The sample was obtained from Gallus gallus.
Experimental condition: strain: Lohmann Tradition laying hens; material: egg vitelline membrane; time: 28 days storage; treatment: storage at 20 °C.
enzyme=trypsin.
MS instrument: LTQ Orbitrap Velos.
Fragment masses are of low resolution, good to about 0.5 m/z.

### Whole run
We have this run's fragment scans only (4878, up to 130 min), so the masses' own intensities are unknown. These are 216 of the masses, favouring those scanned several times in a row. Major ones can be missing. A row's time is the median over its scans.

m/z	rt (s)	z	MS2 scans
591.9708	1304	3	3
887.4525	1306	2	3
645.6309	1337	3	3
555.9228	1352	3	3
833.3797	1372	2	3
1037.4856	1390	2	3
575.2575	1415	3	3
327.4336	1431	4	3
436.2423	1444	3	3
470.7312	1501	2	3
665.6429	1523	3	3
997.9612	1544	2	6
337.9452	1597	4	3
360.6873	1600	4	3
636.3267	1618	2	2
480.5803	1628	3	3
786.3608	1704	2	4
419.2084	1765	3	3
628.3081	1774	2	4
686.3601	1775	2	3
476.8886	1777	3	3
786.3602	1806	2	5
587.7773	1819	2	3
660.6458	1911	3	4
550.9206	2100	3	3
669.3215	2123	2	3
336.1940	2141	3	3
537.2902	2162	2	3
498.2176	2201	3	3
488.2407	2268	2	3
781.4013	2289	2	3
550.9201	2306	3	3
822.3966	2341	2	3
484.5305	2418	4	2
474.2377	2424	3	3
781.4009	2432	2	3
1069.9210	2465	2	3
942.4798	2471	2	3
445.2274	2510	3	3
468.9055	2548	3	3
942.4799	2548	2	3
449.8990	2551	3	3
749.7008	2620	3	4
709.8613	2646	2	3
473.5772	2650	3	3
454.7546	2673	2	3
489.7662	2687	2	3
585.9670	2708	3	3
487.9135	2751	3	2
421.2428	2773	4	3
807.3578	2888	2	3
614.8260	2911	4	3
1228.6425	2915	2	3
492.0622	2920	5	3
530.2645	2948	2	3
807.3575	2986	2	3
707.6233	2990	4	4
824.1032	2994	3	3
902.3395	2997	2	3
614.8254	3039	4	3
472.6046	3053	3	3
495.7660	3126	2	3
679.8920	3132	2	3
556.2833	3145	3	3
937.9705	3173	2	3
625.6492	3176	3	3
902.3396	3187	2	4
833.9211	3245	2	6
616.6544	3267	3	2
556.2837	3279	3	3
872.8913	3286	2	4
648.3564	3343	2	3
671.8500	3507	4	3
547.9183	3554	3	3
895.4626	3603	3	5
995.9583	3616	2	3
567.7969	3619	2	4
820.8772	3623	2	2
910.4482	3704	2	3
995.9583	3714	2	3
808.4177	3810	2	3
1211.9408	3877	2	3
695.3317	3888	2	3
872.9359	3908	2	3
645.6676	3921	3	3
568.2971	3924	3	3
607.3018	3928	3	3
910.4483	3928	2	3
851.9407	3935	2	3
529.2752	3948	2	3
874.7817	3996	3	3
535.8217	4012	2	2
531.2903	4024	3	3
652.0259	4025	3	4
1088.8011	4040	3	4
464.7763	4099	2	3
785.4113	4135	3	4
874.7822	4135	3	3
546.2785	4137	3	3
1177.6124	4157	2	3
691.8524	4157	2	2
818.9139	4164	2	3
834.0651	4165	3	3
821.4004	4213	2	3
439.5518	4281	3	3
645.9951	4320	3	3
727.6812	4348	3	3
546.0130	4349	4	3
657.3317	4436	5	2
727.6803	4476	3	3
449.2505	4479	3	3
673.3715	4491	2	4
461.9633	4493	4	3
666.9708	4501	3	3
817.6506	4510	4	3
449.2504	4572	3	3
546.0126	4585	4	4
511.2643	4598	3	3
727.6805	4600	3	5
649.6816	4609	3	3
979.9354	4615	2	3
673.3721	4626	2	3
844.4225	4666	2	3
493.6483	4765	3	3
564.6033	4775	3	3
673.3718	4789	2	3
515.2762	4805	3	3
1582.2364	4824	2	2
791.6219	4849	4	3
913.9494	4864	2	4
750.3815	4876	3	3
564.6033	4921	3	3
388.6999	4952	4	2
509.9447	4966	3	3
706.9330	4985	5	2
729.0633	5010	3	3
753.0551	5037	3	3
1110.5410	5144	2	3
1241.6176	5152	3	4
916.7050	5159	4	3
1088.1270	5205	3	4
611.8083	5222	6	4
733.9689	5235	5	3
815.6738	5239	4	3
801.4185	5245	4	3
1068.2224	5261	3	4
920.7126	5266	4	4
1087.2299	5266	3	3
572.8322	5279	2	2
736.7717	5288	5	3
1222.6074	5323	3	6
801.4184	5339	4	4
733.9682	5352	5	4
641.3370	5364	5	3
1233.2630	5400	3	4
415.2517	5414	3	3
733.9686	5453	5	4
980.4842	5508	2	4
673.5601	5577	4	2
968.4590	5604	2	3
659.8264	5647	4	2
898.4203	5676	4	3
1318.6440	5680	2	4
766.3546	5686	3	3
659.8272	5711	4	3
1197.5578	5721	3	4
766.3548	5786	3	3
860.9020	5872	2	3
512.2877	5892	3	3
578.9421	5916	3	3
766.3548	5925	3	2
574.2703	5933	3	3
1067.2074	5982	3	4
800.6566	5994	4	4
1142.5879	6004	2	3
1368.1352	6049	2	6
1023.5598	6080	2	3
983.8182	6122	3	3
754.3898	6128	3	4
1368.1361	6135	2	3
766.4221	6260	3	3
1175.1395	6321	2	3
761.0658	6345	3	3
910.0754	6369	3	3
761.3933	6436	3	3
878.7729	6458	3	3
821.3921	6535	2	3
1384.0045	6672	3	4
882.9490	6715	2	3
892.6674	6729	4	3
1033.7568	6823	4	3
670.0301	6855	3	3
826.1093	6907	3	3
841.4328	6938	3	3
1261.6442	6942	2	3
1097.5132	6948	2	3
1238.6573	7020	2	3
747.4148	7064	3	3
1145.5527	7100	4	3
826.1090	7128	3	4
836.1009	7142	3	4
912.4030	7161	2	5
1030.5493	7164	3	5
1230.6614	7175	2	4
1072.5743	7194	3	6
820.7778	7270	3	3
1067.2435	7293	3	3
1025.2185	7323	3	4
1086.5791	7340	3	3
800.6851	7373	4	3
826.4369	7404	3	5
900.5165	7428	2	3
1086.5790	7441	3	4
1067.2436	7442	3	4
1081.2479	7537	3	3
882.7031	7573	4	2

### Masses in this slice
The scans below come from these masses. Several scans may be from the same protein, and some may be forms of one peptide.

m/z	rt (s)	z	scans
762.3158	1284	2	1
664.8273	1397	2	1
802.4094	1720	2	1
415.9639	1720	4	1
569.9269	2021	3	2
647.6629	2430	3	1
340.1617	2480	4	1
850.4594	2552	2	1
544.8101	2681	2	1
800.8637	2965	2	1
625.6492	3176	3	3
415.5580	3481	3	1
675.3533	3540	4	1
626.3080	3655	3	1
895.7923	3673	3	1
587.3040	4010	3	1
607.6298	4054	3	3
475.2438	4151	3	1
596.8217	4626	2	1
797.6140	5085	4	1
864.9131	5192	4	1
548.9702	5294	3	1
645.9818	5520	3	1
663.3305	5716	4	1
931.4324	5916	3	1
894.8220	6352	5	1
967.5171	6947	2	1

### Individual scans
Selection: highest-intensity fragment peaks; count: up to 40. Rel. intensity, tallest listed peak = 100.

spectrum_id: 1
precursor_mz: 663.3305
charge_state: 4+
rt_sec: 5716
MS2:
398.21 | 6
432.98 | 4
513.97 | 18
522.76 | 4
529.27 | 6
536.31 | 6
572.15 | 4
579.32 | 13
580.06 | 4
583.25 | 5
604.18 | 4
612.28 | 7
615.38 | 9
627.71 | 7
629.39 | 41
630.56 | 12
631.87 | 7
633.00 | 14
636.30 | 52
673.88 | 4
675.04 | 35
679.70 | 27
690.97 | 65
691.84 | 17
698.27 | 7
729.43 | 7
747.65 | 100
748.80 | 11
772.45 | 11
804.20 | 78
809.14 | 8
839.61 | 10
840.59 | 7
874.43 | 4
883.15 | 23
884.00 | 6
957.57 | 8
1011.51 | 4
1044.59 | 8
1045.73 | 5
Plausible peptides:
1. NLC(pam)NIPC(cam)SALLSSDITASVNC(cam)AKK, 35%
From: Lysozyme C (LYZ, P00698), if the peptide is right
Assignments: 579.32 = b10^2, 612.28 = b5-NH3, 629.39 = b5, 630.56 = b5+i, 675.04 = y19^3, 679.70 = b12^2, 690.97 = y13^2, 747.65 = y14^2, 804.20 = y15^2, 839.61 = y16^2, 883.15 = y17^2, 957.57 = b18-H2O^2, 1011.51 = y19^2, 1044.59 = b9, 1045.73 = b9+i

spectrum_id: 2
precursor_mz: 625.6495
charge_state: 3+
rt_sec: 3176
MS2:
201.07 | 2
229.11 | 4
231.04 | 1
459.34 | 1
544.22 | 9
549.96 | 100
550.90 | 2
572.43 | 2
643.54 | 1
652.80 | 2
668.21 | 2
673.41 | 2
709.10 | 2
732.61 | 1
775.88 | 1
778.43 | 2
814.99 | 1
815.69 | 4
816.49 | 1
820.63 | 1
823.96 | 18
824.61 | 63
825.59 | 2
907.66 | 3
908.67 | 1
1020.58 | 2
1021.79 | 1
Plausible peptides:
1. VEPSQFGRDDTALNGIR, 90%
From: Vitelline membrane outer layer protein 1 (VMO1, P41366)
Assignments: 229.11 = b2, 549.96 = y15^3, 572.43 = y5, 668.21 = y12^2, 823.96 = y15^2

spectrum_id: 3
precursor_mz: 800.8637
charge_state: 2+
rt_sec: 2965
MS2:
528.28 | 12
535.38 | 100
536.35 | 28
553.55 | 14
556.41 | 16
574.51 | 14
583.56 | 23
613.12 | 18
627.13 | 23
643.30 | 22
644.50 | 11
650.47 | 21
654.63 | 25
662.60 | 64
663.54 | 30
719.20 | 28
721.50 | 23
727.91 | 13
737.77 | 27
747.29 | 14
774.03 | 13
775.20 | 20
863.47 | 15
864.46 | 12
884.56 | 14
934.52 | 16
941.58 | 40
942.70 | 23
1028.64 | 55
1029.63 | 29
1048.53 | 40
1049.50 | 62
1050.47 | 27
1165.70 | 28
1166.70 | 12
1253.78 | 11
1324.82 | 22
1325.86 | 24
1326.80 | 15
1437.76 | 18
Plausible peptides:
1. QFC(cam)HSGYAN(deam)GFALK, 95%
From: Vitelline membrane outer layer protein 1 (VMO1, P41366)
Assignments: 535.38 = y5, 536.35 = y5+i, 556.41 = b4-NH3, 574.51 = y11-H2O^2, 583.56 = y11^2, 643.30 = b5-NH3, 644.50 = b5-NH3+i, 650.47 = y6, 721.50 = y7, 727.91 = b13^2 or y13-H2O^2, 863.47 = b7-NH3, 884.56 = y8, 934.52 = b8-NH3, 941.58 = y9, 942.70 = y9+i, 1028.64 = y10, 1029.63 = y10+i, 1048.53 = b9-H2O, 1049.50 = b9-NH3, 1050.47 = b9-NH3+i, 1165.70 = y11, 1166.70 = y11+i, 1437.76 = b13-NH3

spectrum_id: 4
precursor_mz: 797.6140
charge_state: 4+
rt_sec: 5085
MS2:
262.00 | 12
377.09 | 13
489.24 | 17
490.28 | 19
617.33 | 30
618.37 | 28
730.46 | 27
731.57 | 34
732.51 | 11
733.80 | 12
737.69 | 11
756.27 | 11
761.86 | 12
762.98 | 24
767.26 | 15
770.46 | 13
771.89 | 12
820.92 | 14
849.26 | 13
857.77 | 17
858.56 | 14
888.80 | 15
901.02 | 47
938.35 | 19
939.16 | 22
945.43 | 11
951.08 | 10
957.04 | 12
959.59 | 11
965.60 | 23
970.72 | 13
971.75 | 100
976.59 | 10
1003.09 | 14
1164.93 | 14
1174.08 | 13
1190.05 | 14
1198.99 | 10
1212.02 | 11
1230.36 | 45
Plausible peptides:
1. FESNFNTQATNRNTDGSTDYGILQINSR plus an aluminium ion in place of three protons (+23.958 Da), site not determined, 40%
From: Lysozyme C (LYZ, P00698), if the peptide is right
Assignments: 262.00 = y2, 489.24 = y4, 617.33 = y5, 730.46 = y6, 762.98 = b13^2

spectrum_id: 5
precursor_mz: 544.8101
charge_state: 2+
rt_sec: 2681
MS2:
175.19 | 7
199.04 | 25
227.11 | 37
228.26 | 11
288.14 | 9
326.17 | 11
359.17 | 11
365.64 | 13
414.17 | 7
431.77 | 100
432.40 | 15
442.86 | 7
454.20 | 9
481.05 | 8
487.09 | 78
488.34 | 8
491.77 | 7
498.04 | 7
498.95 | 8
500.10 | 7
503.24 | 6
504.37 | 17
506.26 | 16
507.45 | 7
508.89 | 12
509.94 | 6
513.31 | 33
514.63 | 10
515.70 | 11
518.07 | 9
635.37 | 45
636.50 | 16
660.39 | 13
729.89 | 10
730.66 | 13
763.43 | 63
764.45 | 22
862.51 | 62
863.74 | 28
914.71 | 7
Plausible peptides:
1. LLVQEM(ox)ALR, 99%
From: Alpha-2-macroglobulin like 1 (A2ML1, A0A8V0ZQ48)
Assignments: 175.19 = y1, 199.04 = a2, 227.11 = b2, 288.14 = y2, 326.17 = b3, 359.17 = y3, 431.77 = y7^2, 454.20 = b4, 506.26 = y4, 507.45 = y4+i, 635.37 = y5, 636.50 = y5+i, 763.43 = y6, 764.45 = y6+i, 862.51 = y7, 914.71 = b8

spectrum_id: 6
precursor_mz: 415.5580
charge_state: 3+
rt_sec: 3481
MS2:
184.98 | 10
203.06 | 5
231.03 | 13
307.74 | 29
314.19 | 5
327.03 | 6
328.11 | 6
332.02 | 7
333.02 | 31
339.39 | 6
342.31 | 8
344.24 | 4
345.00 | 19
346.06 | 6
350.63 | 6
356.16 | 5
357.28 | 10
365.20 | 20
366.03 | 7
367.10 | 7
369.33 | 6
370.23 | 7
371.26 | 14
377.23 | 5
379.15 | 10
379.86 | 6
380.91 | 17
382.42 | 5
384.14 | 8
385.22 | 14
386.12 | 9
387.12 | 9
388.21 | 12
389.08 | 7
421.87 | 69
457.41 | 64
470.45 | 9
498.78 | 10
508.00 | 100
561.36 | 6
Plausible peptides:
1. DDTALN(deam)GIRLR, 95%
From: Vitelline membrane outer layer protein 1 (VMO1, P41366)
Assignments: 203.06 = a2, 231.03 = b2, 307.74 = y5^2, 314.19 = b3-H2O, 332.02 = b3, 345.00 = b7^2, 365.20 = y6^2, 385.22 = b4-H2O, 421.87 = y7^2, 457.41 = y8^2, 470.45 = b9-H2O^2, 508.00 = y9^2

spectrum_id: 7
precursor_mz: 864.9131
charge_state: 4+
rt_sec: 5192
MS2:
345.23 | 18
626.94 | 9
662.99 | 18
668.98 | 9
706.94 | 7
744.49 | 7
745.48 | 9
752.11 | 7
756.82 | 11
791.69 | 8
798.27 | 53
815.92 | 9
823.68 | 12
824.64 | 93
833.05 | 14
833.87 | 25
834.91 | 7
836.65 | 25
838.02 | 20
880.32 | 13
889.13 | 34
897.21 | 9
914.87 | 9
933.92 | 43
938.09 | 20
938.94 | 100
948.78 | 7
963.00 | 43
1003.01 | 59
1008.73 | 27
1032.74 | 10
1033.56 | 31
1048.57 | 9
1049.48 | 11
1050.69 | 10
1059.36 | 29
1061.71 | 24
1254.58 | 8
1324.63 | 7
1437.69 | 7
Plausible peptides:
1. QFC(cam)HSGYANGFALKVEPSQFGRDDTALN(deam)GIR, 75%
From: Vitelline membrane outer layer protein 1 (VMO1, P41366), if the peptide is right
Assignments: 345.23 = y3, 745.48 = y7, 791.69 = b14^2, 798.27 = y22^3, 824.64 = y15^2, 880.32 = b7, 889.13 = y16^2, 938.94 = y17^2, 1003.01 = y18^2, 1059.36 = y19^2, 1061.71 = b19^2

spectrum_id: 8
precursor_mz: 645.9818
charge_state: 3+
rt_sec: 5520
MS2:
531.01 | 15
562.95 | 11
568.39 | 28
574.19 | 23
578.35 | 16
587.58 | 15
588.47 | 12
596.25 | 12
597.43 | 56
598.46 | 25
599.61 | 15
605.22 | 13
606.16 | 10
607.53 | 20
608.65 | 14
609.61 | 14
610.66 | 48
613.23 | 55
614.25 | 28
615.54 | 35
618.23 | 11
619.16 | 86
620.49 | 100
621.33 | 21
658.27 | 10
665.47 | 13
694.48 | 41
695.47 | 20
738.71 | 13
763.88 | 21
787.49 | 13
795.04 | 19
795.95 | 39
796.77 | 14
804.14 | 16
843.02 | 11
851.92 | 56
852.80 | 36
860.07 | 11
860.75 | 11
Plausible peptides: unknown

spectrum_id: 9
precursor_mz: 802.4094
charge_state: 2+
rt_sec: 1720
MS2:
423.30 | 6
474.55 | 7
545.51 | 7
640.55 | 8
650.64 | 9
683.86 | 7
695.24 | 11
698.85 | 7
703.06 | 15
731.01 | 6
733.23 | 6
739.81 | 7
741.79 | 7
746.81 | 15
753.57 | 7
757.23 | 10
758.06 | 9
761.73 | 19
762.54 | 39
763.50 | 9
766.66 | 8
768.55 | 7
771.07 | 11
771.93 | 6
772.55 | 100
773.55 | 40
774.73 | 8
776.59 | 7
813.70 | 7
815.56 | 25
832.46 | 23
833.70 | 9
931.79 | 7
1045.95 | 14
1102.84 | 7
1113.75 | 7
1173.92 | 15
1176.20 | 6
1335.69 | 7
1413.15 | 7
Plausible peptides:
1. NRC(cam)KGTDVQAWIR, 99%
From: Lysozyme C (LYZ, P00698)
Assignments: 474.55 = y3, 545.51 = y4, 772.55 = y6, 773.55 = y6+i, 815.56 = b7-NH3, 832.46 = b7, 931.79 = b8, 1045.95 = y9, 1102.84 = a10, 1113.75 = b10-NH3, 1173.92 = y10

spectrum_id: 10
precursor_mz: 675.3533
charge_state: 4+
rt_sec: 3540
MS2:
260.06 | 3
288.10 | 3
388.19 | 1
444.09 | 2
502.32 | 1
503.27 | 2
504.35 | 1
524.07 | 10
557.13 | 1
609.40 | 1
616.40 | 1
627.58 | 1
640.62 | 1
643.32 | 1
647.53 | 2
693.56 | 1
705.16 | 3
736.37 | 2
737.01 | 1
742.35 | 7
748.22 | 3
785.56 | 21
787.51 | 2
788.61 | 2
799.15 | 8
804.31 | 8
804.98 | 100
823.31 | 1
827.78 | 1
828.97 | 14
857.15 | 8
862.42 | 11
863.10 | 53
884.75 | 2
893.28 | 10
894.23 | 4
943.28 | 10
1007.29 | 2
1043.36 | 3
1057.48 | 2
Plausible peptides:
1. IC(pam)GLQTKVESPQGLRDDTALNNVR, 85%
From: Vitelline membrane outer layer protein 1 (VMO1, P41366)
Assignments: 260.06 = a2, 288.10 = b2, 524.07 = y14^3, 705.16 = y19^3, 862.42 = y23^3, 893.28 = y16^2, 1043.36 = b9

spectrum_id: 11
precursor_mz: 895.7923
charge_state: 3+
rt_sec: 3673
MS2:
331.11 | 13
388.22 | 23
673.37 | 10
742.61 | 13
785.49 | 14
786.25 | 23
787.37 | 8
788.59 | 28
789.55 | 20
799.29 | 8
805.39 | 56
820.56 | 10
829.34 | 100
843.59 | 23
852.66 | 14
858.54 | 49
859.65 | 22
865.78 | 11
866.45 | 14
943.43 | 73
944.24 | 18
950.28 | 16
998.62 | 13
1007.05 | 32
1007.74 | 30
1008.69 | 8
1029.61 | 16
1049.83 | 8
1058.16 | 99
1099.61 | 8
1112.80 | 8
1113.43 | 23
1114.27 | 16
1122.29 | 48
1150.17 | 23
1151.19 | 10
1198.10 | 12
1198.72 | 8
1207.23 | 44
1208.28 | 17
Plausible peptides:
1. IC(cam)GLQTKVESPQGLRDDTALN(deam)NVR, 50%
2. IC(cam)GLQTKVESPQ(deam)GLRDDTALNNVR, 20%
3. IC(cam)GLQTKVESPQGLRDDTALNN(deam)VR, 10%
The peaks do not settle the modification site.
From: Vitelline membrane outer layer protein 1 (VMO1, P41366), if the peptide is right
Assignments for the first candidate: 331.11 = b3, 388.22 = y3, 673.37 = b6, 785.49 = y14^2, 788.59 = y7, 829.34 = y15^2, 858.54 = y23^3, 943.43 = y17^2, 1007.05 = y18^2, 1029.61 = b9, 1099.61 = b10-NH3, 1112.80 = y20-H2O^2

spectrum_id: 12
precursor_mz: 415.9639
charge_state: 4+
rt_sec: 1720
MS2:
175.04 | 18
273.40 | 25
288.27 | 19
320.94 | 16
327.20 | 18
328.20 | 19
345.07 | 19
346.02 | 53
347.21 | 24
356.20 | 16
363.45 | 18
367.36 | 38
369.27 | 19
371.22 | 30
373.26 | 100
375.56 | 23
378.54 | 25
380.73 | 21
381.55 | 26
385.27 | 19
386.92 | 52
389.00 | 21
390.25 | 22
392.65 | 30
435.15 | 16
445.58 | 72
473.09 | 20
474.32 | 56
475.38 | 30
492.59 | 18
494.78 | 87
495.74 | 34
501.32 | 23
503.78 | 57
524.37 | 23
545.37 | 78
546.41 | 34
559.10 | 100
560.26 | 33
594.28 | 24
Plausible peptides:
1. NRC(cam)KGTD(cam)VQAWIR, 35%
2. (cam)-NRC(cam)KGTDVQAWIR, 35%
3. NRC(cam)K(cam)GTDVQAWIR, 20%
The peaks do not settle the modification site.
From: Lysozyme C (LYZ, P00698)
Assignments for the first candidate: 175.04 = y1, 273.40 = y4^2, 288.27 = y2, 373.26 = b9^3, 386.92 = y6^2, 445.58 = b7^2, 473.09 = y7^2, 474.32 = y3, 494.78 = b8^2, 545.37 = y4, 546.41 = y4+i, 559.10 = b9^2 or b4, 594.28 = b10^2

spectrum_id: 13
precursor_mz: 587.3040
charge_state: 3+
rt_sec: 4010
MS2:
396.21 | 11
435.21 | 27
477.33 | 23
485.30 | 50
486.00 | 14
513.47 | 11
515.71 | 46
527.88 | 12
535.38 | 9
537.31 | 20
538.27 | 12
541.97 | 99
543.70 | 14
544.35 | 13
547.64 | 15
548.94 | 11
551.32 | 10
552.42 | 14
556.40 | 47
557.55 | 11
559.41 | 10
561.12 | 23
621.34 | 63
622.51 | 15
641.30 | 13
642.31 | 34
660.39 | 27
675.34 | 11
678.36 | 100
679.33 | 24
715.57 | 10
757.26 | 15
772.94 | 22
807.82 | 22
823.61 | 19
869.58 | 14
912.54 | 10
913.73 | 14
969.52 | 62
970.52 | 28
Plausible peptides:
1. (cam)-ALHFDSIAGLGGSTQTK, 30%
2. ALHFD(cam)SIAGLGGSTQTK, 20%
3. ALH(cam)FDSIAGLGGSTQTK, 20%
The peaks do not settle the modification site.
From: Ovalbumin-related protein X (SERPINB14C) (OVALX, A0A8V0YAS0), if the peptide is right
Assignments for the first candidate: 396.21 = y8^2, 477.33 = y4, 485.30 = b9^2, 541.97 = b10^2, 621.34 = y6, 622.51 = y6+i, 641.30 = b5, 642.31 = b13^2, 660.39 = y7-H2O, 678.36 = y7, 679.33 = y7+i, 757.26 = b15^2, 912.54 = b8, 969.52 = b9, 970.52 = b9+i

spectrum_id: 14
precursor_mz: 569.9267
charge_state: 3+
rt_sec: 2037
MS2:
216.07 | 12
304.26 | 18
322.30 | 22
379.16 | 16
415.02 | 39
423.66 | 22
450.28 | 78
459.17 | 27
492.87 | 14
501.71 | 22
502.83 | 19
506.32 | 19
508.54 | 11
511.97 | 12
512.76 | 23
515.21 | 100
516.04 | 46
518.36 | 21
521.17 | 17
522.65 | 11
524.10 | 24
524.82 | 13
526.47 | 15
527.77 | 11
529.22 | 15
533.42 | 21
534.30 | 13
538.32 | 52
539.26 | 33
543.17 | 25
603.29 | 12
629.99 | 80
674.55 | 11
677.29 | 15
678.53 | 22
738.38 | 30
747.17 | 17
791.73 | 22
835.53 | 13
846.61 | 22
Plausible peptides:
1. SQGGGDD(cam)TAANNIQFR, 45%
2. SQGGGD(cam)DTAANNIQFR, 35%
3. (cam)-SQGGGDDTAANNIQFR, 5%
The peaks do not settle the modification site.
From: Vitelline membrane outer layer protein 1 (VMO1, P41366)
Assignments for the first candidate: 216.07 = b2, 304.26 = y2-H2O, 322.30 = y2, 415.02 = b9-H2O^2, 450.28 = y3, 629.99 = b13^2, 677.29 = y5, 747.17 = y14^2, 846.61 = b9

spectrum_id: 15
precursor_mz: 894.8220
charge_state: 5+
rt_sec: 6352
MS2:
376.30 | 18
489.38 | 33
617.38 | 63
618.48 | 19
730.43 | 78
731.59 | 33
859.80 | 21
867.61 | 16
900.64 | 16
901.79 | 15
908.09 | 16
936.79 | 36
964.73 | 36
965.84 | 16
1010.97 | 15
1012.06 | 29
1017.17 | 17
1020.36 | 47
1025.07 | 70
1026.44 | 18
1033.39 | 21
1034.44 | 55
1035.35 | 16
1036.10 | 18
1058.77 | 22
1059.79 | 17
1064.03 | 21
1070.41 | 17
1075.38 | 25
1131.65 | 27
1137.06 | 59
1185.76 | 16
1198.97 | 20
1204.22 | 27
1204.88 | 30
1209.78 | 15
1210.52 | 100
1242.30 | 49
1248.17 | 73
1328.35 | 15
Plausible peptides:
1. GYSLGNWVC(cam)AAKFESNFNTQATNRNTDGSTDYGILQINSR, 90%
From: Lysozyme C (LYZ, P00698)
Assignments: 376.30 = y3, 489.38 = y4, 617.38 = y5, 618.48 = y5+i, 730.43 = y6, 731.59 = y6+i, 900.64 = y8, 1198.97 = y32^3, 1328.35 = b36^3

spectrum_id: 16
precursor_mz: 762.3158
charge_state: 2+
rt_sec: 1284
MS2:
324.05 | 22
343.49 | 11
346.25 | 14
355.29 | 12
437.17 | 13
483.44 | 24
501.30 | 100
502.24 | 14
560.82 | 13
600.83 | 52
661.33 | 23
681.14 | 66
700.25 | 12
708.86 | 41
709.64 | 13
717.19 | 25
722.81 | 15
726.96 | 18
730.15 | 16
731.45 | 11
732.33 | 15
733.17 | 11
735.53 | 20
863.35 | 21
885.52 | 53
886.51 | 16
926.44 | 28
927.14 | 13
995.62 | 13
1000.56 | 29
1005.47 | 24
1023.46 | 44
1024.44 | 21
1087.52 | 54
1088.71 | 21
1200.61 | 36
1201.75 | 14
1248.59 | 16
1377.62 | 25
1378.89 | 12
Plausible peptides:
1. YC(cam)LSDHSC(cam)PGAEK, 99%
From: WAP four-disulfide core domain 2 (WFDC2, A0A8V0YTD7)
Assignments: 324.05 = b2, 437.17 = b3, 501.30 = y5, 502.24 = y5+i, 560.82 = b9^2, 600.83 = y11^2, 661.33 = y6, 681.14 = y12^2, 731.45 = y7-NH3, 863.35 = b7, 885.52 = y8, 886.51 = y8+i, 1000.56 = y9, 1005.47 = b8-H2O, 1023.46 = b8, 1024.44 = b8+i, 1087.52 = y10, 1088.71 = y10+i, 1200.61 = y11, 1201.75 = y11+i, 1248.59 = b11, 1377.62 = b12

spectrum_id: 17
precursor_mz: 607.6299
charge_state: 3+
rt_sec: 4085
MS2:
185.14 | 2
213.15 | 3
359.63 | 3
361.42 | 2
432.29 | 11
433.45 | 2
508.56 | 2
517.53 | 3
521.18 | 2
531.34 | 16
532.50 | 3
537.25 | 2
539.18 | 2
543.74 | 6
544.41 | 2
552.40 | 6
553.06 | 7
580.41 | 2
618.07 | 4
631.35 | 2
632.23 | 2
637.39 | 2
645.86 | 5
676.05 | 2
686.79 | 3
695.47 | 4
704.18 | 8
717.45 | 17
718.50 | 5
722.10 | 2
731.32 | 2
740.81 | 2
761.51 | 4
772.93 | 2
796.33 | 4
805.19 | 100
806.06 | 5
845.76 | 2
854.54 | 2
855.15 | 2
Plausible peptides: none found

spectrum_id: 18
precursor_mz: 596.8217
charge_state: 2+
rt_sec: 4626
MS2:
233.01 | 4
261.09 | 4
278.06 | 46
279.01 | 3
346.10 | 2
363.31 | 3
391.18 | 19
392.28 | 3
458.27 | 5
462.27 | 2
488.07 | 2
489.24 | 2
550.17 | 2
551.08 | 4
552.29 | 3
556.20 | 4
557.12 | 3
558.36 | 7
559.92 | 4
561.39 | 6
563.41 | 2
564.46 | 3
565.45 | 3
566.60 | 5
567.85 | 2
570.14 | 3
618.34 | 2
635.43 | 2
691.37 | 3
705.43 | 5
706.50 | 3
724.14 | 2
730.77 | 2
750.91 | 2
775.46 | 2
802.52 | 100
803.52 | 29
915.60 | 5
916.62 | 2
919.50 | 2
Plausible peptides:
1. YNIPFPQVSK, 90%
From: Alpha-2-macroglobulin like 1 (A2ML1, A0A8V0ZQ48)
Assignments: 261.09 = b2-NH3, 278.06 = b2, 363.31 = a3, 391.18 = b3, 392.28 = b3+i, 458.27 = y8^2, 558.36 = y5, 618.34 = b5-NH3, 635.43 = b5, 705.43 = y6, 802.52 = y7, 803.52 = y7+i, 915.60 = y8, 916.62 = y8+i

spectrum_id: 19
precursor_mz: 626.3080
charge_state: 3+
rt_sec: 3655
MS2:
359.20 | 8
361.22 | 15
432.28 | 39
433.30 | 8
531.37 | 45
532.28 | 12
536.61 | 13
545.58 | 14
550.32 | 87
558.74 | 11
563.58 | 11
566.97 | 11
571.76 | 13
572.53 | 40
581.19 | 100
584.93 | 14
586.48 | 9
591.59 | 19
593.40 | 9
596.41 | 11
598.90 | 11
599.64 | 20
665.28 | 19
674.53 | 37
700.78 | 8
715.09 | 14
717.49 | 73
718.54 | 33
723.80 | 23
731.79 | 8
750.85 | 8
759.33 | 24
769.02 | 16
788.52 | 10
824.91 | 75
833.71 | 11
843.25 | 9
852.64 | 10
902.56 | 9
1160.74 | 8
Plausible peptides:
1. KIVSD(cam)GNGM(ox)NAWVAWR, 20%
2. (cam)-KIVSDGNGM(ox)NAWVAWR, 10%
3. K(cam)IVSDGNGM(ox)NAWVAWR, 5%
The peaks do not settle the modification site.
From: Lysozyme C (LYZ, P00698), if the peptide is right
Assignments for the first candidate: 359.20 = y5^2, 361.22 = y2, 432.28 = y3, 433.30 = y3+i, 531.37 = y4, 532.28 = y4+i, 545.58 = b10^2, 581.19 = b11^2, 717.49 = y5, 718.54 = y5+i, 723.80 = b13^2, 759.33 = b14^2, 769.02 = y13^2, 788.52 = y6, 902.56 = y7, 1160.74 = b11

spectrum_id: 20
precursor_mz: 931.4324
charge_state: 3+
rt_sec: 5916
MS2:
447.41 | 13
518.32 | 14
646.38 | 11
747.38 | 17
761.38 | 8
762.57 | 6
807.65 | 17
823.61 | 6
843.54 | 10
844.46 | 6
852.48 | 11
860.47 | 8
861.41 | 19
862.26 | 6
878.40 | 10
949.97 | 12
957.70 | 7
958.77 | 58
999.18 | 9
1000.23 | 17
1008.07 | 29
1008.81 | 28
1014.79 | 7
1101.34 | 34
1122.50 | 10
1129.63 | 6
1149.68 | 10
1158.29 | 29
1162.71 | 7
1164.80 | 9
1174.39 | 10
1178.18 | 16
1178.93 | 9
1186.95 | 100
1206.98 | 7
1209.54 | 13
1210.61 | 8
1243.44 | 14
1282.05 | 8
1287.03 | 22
Plausible peptides: not identified

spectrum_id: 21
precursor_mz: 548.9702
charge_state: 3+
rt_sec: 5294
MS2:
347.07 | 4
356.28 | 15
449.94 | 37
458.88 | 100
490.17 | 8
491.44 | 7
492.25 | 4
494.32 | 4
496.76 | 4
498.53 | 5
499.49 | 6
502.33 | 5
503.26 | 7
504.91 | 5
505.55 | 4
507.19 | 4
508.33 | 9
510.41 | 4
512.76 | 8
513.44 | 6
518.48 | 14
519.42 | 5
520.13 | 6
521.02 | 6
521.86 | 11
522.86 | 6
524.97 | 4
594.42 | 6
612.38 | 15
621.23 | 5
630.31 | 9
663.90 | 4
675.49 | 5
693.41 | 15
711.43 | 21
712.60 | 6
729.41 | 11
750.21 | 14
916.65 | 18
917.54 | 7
Plausible peptides:
1. QTVTVTVPNTITGWK, 60%
From: Alpha-2-macroglobulin like 1 (A2ML1, A0A8V0ZQ48), if the peptide is right
Assignments: 356.28 = b7-H2O^2, 449.94 = y8-H2O^2, 458.88 = y8^2, 491.44 = y4, 508.33 = y9^2, 612.38 = b6-H2O, 630.31 = b6, 711.43 = b7-H2O, 712.60 = b7-H2O+i, 729.41 = b7, 750.21 = b14^2 or y14-H2O^2, 916.65 = y8, 917.54 = y8+i

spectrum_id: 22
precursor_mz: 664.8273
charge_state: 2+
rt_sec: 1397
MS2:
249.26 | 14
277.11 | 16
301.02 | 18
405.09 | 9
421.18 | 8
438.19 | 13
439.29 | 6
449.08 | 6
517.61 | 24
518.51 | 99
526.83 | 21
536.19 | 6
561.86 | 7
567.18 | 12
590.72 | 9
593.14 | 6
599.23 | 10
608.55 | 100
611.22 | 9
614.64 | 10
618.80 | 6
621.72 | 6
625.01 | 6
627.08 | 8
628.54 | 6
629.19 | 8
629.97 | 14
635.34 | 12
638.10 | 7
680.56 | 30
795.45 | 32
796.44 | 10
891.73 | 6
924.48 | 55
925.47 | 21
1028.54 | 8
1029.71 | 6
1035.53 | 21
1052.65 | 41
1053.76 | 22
Plausible peptides:
1. IYQEDLEHGPK, 99%
From: Alpha-2-macroglobulin like 1 (A2ML1, A0A8V0ZQ48)
Assignments: 249.26 = a2, 277.11 = b2, 301.02 = y3, 405.09 = b3, 421.18 = y4-NH3, 438.19 = y4, 526.83 = y9^2, 567.18 = y5, 608.55 = y10^2, 680.56 = y6, 795.45 = y7, 796.44 = y7+i, 924.48 = y8, 925.47 = y8+i, 1028.54 = b8, 1029.71 = b8+i, 1035.53 = y9-NH3, 1052.65 = y9, 1053.76 = y9+i

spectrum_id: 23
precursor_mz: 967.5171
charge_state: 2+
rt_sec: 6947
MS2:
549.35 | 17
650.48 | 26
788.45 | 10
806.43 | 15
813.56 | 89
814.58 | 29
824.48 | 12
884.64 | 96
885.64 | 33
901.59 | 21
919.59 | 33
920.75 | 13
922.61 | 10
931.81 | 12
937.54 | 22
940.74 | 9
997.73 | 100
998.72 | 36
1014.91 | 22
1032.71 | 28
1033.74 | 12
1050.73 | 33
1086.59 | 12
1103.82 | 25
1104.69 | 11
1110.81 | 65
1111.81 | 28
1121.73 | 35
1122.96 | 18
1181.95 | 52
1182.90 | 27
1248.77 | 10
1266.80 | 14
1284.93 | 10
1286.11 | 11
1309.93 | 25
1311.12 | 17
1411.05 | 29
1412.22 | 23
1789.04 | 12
Plausible peptides:
1. ATSTYTQALLAYTFALAK, 99%
From: Alpha-2-macroglobulin like 1 (A2ML1, A0A8V0ZQ48)
Assignments: 549.35 = y5, 650.48 = y6, 806.43 = b8-H2O, 813.56 = y7, 814.58 = y7+i, 824.48 = b8, 884.64 = y8, 885.64 = y8+i, 919.59 = b9-H2O, 920.75 = b9-H2O+i, 937.54 = b9, 997.73 = y9, 998.72 = y9+i, 1032.71 = b10-H2O, 1033.74 = b10-H2O+i, 1050.73 = b10, 1110.81 = y10, 1111.81 = y10+i, 1121.73 = b11, 1181.95 = y11, 1182.90 = y11+i, 1266.80 = b12-H2O, 1284.93 = b12, 1309.93 = y12, 1311.12 = y12+i, 1411.05 = y13, 1412.22 = y13+i

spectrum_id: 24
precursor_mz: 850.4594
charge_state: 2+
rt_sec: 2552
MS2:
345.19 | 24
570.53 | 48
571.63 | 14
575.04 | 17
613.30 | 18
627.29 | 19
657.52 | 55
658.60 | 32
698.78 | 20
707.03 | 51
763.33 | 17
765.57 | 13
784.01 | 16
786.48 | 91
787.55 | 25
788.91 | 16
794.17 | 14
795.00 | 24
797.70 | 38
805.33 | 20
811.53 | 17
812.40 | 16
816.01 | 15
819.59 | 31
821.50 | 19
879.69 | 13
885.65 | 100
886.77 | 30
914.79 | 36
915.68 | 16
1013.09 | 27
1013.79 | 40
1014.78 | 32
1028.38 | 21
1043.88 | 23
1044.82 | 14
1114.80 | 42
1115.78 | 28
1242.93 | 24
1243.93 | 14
Plausible peptides:
1. IC(pam)GLQTKVESPQGLR, 75%
From: Vitelline membrane outer layer protein 1 (VMO1, P41366), if the peptide is right
Assignments: 345.19 = b3 or y3, 570.53 = y5, 571.63 = y5+i, 657.52 = y6, 707.03 = y13^2 or b13^2, 786.48 = y7, 787.55 = y7+i, 794.17 = y14^2, 885.65 = y8, 886.77 = y8+i, 914.79 = b8, 915.68 = b8+i, 1013.79 = y9, 1014.78 = y9+i, 1043.88 = b9, 1044.82 = b9+i, 1114.80 = y10, 1115.78 = y10+i, 1242.93 = y11, 1243.93 = y11+i

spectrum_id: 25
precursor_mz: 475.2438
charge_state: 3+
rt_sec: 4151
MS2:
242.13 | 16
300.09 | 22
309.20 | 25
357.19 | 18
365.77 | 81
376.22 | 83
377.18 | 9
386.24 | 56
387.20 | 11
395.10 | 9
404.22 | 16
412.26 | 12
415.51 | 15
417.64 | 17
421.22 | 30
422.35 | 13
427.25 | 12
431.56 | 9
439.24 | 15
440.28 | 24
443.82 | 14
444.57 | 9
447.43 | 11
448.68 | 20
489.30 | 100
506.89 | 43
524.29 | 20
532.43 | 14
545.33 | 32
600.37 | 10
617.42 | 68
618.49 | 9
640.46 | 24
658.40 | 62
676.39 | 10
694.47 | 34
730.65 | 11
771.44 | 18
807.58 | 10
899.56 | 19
Against scan 15, the neutral mass is about 3046.36 Da lighter. Recurring here: scan 15's y3, y4 and y5.
Plausible peptides:
1. GSTDYGILQINSR, 99%
From: Lysozyme C (LYZ, P00698)
Assignments: 309.20 = y5^2, 365.77 = y6^2, 376.22 = y3, 377.18 = y3+i, 404.22 = b8^2, 489.30 = y4, 524.29 = b5, 532.43 = y9^2, 600.37 = y5-NH3, 617.42 = y5, 618.49 = y5+i, 640.46 = y11^2, 676.39 = b7-H2O, 694.47 = b7, 807.58 = b8

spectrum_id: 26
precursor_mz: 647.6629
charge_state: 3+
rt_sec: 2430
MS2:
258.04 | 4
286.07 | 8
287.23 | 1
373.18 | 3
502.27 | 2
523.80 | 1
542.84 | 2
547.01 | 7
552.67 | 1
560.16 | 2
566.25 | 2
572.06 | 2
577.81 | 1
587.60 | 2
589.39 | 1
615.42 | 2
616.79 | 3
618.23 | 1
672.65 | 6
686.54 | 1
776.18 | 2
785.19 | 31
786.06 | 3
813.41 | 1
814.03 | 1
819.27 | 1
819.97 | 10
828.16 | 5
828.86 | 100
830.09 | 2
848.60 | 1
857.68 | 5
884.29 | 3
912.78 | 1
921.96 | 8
Plausible peptides:
1. (cam)-VESPQGLRDDTALNNVR, 45%
2. VE(cam)SPQGLRDDTALNNVR, 25%
The peaks do not settle the modification site.
From: Vitelline membrane outer layer protein 1 (VMO1, P41366), if the peptide is right
Assignments for the first candidate: 258.04 = a2, 286.07 = b2, 373.18 = b3, 587.60 = y10^2, 615.42 = y5, 672.65 = y12^2, 785.19 = y14^2, 828.86 = y15^2

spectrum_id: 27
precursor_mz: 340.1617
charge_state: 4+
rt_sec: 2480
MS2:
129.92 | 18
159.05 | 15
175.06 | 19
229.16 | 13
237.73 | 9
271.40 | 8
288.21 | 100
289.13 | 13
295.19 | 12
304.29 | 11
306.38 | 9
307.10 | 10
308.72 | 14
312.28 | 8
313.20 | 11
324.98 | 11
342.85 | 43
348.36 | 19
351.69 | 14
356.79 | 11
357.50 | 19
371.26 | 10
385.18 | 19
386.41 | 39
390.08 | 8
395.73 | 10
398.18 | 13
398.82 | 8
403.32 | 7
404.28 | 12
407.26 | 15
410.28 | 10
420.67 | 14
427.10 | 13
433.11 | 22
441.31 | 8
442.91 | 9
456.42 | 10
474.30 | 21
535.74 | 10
Plausible peptides:
1. C(cam)KGTDVQAWIR, carrying an aluminium ion in place of three protons (+23.958 Da) at an undetermined site, 90%
From: Lysozyme C (LYZ, P00698)
Assignments: 159.05 = imm. W, 175.06 = y1, 288.21 = y2, 342.85 = b6^2, 386.41 = y6^2, 407.26 = b7^2, 442.91 = b8^2, 474.30 = y3, 535.74 = b9^2 or y9^2

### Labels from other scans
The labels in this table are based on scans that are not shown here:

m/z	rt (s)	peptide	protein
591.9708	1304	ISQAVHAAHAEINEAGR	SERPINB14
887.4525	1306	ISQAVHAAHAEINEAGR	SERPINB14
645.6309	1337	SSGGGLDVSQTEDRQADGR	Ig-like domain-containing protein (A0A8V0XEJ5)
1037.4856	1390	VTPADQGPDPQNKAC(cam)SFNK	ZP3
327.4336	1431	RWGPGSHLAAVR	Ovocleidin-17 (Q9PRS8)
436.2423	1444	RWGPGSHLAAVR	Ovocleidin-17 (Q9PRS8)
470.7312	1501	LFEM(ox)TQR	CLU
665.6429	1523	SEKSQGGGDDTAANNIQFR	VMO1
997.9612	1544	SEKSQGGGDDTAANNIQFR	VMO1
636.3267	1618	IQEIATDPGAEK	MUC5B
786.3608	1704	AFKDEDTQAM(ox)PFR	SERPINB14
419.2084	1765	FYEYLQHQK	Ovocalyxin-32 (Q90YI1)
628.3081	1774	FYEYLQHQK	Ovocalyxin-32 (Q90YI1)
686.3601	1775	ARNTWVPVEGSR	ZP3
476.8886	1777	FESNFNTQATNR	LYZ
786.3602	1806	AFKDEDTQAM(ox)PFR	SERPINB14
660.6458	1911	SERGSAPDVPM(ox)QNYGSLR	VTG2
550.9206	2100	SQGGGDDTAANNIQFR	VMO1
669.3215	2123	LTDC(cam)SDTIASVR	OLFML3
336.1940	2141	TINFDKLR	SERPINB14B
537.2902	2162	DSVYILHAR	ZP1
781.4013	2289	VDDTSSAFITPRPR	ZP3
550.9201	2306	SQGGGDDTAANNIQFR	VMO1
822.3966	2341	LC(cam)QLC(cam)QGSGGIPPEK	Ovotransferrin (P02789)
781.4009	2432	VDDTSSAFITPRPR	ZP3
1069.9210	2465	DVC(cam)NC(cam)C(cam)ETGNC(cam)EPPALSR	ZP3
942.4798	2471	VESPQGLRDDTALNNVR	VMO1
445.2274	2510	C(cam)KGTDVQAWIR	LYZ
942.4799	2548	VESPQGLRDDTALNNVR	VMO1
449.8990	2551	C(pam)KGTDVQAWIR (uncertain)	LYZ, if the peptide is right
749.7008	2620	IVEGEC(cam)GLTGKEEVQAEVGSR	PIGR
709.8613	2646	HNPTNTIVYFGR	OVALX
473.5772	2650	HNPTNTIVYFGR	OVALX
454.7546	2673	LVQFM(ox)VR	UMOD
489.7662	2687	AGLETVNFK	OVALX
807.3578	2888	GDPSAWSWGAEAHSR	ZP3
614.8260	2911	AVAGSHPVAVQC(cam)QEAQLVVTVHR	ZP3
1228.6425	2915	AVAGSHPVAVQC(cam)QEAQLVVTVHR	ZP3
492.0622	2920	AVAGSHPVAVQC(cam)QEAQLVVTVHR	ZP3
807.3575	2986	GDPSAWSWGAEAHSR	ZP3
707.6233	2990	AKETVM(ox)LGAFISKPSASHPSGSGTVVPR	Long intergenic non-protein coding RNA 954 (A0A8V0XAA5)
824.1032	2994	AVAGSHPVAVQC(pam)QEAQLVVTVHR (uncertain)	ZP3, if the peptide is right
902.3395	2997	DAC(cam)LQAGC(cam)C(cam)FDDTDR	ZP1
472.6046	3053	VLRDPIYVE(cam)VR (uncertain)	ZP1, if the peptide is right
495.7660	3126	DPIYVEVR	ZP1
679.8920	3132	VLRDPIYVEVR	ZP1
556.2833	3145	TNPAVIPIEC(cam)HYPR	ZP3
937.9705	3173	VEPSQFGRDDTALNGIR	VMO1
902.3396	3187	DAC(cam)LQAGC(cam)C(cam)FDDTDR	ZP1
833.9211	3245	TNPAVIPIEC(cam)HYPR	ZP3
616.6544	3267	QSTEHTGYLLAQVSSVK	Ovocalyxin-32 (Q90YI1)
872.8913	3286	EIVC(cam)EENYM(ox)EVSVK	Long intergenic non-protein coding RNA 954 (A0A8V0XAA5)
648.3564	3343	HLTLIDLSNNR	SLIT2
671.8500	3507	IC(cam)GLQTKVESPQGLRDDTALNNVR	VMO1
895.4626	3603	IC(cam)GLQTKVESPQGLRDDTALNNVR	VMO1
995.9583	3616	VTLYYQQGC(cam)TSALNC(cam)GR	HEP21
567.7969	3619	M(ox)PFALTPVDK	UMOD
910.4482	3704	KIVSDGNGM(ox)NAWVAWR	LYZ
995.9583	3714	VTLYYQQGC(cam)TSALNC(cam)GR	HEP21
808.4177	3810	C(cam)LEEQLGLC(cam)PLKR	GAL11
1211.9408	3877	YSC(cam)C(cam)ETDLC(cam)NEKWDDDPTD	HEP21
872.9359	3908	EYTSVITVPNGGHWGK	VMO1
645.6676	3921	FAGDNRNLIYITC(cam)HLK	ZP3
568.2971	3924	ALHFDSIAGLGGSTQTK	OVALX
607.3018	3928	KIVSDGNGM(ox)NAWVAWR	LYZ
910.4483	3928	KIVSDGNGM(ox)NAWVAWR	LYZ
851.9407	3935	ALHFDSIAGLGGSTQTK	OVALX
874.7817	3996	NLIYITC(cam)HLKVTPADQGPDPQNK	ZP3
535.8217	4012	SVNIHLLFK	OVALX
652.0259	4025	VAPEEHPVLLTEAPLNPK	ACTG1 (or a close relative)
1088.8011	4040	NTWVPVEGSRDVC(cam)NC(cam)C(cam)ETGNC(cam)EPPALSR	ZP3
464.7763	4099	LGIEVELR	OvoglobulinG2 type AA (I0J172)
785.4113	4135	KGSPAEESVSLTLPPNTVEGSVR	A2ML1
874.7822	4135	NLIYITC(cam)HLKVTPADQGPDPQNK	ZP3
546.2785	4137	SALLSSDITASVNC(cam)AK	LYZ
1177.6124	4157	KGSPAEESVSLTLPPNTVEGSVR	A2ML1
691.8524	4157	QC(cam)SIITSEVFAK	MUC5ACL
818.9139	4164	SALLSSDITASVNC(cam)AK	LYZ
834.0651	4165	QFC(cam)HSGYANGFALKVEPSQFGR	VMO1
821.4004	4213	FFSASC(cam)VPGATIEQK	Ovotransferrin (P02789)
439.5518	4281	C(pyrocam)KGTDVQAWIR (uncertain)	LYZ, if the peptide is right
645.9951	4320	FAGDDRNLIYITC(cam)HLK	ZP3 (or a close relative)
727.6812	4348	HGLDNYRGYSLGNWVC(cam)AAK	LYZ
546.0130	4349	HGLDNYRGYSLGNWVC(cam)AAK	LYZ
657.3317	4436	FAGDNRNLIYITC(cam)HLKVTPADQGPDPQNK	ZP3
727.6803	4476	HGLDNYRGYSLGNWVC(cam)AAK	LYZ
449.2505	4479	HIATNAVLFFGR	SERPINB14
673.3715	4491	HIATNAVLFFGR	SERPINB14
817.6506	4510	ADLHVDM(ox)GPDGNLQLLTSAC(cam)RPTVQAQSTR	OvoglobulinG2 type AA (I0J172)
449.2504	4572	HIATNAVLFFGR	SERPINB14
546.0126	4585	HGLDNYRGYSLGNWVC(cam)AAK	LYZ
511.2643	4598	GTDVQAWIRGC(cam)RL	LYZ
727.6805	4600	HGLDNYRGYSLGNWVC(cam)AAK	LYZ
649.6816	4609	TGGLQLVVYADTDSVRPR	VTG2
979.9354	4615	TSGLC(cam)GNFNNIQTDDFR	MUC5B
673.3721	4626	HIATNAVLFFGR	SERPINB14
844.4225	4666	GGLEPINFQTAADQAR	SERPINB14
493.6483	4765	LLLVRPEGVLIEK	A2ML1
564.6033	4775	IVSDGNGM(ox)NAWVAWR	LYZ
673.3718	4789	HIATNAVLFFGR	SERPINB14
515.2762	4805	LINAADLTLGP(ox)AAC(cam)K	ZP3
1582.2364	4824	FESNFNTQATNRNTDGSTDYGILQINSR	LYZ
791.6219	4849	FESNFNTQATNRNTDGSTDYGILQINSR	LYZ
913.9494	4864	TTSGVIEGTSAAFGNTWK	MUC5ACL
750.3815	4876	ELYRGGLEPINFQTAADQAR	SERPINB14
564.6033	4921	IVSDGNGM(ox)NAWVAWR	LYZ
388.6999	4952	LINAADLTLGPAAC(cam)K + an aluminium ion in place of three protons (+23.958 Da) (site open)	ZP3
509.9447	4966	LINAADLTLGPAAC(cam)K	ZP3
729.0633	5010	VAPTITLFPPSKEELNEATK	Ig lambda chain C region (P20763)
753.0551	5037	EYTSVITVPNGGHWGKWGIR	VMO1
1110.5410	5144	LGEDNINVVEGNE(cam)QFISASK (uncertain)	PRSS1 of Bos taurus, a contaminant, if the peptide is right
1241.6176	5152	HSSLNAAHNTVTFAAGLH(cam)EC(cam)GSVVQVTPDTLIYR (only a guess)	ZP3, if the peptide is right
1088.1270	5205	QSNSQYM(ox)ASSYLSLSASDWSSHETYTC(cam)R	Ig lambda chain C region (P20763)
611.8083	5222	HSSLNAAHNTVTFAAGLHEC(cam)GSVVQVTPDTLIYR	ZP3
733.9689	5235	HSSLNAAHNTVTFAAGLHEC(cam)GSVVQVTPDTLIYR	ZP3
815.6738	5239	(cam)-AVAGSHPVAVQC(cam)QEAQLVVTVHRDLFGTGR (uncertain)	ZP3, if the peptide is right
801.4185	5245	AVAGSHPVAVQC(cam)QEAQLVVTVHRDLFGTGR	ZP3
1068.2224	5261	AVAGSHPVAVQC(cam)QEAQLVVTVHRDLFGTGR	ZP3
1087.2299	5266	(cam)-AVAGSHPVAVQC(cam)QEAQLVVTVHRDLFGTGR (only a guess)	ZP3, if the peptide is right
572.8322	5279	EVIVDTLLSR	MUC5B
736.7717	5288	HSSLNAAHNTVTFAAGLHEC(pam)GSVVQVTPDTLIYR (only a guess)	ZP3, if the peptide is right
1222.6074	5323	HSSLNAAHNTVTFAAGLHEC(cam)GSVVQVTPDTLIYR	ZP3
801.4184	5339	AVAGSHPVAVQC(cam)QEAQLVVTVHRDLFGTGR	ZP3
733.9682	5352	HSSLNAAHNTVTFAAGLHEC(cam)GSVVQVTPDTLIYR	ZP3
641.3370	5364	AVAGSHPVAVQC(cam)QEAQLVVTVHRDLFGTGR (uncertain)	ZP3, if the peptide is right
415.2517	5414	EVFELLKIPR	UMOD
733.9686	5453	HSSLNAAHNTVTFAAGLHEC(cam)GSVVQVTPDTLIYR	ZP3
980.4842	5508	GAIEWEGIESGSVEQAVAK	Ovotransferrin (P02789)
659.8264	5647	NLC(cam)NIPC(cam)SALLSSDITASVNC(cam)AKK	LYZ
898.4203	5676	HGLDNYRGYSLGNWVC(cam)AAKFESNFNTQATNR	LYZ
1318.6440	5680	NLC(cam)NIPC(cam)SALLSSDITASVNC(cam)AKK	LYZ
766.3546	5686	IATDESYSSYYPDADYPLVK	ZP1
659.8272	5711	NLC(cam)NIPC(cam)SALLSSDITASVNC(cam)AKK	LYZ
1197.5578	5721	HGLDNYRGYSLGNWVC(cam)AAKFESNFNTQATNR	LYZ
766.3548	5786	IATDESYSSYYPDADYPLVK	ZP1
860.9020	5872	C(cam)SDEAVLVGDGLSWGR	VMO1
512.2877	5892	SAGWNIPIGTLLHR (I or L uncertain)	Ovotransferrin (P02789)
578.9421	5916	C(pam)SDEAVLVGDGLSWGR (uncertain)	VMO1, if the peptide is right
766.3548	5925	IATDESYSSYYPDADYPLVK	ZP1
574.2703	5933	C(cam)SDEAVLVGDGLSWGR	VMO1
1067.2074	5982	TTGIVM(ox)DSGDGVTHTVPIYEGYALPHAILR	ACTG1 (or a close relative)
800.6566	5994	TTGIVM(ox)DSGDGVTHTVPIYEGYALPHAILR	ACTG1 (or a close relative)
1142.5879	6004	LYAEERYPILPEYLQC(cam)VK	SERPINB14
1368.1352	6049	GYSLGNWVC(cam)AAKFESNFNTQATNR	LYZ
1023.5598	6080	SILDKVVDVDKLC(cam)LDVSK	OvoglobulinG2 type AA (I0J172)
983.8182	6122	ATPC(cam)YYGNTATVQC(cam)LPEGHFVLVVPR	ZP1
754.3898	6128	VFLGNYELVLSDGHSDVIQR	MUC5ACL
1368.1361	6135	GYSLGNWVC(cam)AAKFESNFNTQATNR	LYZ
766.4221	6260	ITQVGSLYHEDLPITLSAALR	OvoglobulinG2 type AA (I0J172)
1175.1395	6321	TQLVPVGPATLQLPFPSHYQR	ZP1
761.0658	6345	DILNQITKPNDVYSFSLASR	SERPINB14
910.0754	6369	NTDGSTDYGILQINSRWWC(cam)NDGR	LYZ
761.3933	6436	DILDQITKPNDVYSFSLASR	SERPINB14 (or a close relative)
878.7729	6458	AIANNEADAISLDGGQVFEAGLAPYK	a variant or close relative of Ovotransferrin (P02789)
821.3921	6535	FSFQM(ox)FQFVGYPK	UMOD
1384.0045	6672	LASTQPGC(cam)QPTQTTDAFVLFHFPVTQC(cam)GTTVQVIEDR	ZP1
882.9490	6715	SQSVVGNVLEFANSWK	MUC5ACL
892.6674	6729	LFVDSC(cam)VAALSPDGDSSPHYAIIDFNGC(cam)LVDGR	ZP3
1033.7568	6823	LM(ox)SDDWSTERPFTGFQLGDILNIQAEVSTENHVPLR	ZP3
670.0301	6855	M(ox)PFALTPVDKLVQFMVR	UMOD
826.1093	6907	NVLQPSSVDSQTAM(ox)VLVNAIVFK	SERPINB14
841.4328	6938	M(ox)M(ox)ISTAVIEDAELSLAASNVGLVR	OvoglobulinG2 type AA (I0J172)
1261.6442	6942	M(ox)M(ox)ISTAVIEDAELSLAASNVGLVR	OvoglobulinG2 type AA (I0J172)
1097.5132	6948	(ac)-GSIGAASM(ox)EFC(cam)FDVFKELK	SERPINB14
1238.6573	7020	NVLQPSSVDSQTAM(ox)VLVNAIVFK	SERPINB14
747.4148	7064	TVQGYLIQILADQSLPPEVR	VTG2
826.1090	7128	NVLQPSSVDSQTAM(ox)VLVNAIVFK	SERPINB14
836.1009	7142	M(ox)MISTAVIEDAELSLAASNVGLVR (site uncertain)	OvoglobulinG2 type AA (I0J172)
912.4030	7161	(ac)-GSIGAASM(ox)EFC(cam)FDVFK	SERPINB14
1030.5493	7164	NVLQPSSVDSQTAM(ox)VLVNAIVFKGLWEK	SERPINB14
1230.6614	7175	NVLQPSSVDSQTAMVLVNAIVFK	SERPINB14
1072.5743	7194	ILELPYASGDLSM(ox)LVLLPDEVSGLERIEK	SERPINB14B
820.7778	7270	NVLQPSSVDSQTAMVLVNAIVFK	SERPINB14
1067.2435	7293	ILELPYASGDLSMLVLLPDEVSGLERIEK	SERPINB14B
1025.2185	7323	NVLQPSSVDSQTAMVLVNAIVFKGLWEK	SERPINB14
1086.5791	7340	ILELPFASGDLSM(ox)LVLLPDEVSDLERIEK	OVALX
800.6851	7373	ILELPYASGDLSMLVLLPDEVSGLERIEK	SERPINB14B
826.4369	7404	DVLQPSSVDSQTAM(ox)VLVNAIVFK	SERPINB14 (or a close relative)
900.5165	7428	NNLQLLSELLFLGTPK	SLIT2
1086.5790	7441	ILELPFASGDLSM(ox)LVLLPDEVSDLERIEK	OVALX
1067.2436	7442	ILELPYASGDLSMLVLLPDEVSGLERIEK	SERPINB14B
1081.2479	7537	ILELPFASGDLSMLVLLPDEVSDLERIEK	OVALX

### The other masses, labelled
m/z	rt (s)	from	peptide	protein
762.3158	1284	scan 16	YC(cam)LSDHSC(cam)PGAEK	WFDC2
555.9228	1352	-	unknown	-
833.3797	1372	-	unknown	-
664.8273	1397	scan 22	IYQEDLEHGPK	A2ML1
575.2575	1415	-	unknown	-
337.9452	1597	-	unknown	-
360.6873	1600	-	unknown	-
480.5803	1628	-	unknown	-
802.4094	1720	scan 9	NRC(cam)KGTDVQAWIR	LYZ
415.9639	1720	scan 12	NRC(cam)KGTD(cam)VQAWIR (site uncertain)	LYZ
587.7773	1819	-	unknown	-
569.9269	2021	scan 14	SQGGGDD(cam)TAANNIQFR (site uncertain)	VMO1
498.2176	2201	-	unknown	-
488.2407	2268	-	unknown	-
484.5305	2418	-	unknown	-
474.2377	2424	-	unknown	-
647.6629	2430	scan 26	(cam)-VESPQGLRDDTALNNVR (only a guess)	VMO1, if the peptide is right
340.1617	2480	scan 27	C(cam)KGTDVQAWIR and an aluminium ion in place of three protons (+23.958 Da), position not fixed by the fragments	LYZ
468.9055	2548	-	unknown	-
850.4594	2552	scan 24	IC(pam)GLQTKVESPQGLR (uncertain)	VMO1, if the peptide is right
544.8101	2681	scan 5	LLVQEM(ox)ALR	A2ML1
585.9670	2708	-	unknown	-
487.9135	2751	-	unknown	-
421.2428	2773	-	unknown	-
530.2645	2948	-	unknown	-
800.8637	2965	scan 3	QFC(cam)HSGYAN(deam)GFALK	VMO1
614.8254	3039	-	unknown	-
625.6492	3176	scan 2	VEPSQFGRDDTALNGIR	VMO1
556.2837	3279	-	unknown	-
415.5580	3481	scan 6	DDTALN(deam)GIRLR	VMO1
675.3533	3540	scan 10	IC(pam)GLQTKVESPQGLRDDTALNNVR	VMO1
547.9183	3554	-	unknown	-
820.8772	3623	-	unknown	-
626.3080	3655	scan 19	KIVSD(cam)GNGM(ox)NAWVAWR (only a guess)	LYZ, if the peptide is right
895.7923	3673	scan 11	IC(cam)GLQTKVESPQGLRDDTALN(deam)NVR (uncertain)	VMO1, if the peptide is right
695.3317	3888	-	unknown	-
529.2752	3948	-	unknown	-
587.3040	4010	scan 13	(cam)-ALHFDSIAGLGGSTQTK (only a guess)	OVALX, if the peptide is right
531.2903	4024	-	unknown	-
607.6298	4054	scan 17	unknown	-
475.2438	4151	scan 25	GSTDYGILQINSR	LYZ
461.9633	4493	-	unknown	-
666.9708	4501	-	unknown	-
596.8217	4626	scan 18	YNIPFPQVSK	A2ML1
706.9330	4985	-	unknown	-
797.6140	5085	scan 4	FESNFNTQATNRNTDGSTDYGILQINSR, carrying an aluminium ion in place of three protons (+23.958 Da) at an undetermined site (only a guess)	LYZ, if the peptide is right
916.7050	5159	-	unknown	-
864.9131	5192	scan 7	QFC(cam)HSGYANGFALKVEPSQFGRDDTALN(deam)GIR (uncertain)	VMO1, if the peptide is right
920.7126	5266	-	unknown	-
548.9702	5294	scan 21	QTVTVTVPNTITGWK (uncertain)	A2ML1, if the peptide is right
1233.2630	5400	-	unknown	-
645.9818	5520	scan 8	unknown	-
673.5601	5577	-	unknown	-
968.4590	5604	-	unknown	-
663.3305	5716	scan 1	NLC(pam)NIPC(cam)SALLSSDITASVNC(cam)AKK (only a guess)	LYZ, if the peptide is right
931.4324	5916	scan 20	unknown	-
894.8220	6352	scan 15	GYSLGNWVC(cam)AAKFESNFNTQATNRNTDGSTDYGILQINSR	LYZ
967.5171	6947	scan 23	ATSTYTQALLAYTFALAK	A2ML1
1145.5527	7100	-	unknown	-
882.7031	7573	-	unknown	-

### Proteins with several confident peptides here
- Scans 2, 3, 6, 10 and 14: 5 peptides of Vitelline membrane outer layer protein 1 (VMO1, P41366). These scans cover residues 44-76, 114-129 and 155-178 of its 183 residues. Scans 7, 11, 24 and 26 may belong here too.
- Scans 5, 18, 22 and 23: 4 peptides of Alpha-2-macroglobulin like 1 (A2ML1, A0A8V0ZQ48). These scans cover residues 53-63, 706-723, 859-867 and 891-900 of its 1028 residues. Scan 21 may belong here too.
- Scans 9, 12, 15, 25 and 27: 4 peptides of Lysozyme C (LYZ, P00698). These scans cover residues 40-79 and 131-143 of its 147 residues. Scans 1, 4 and 19 may belong here too.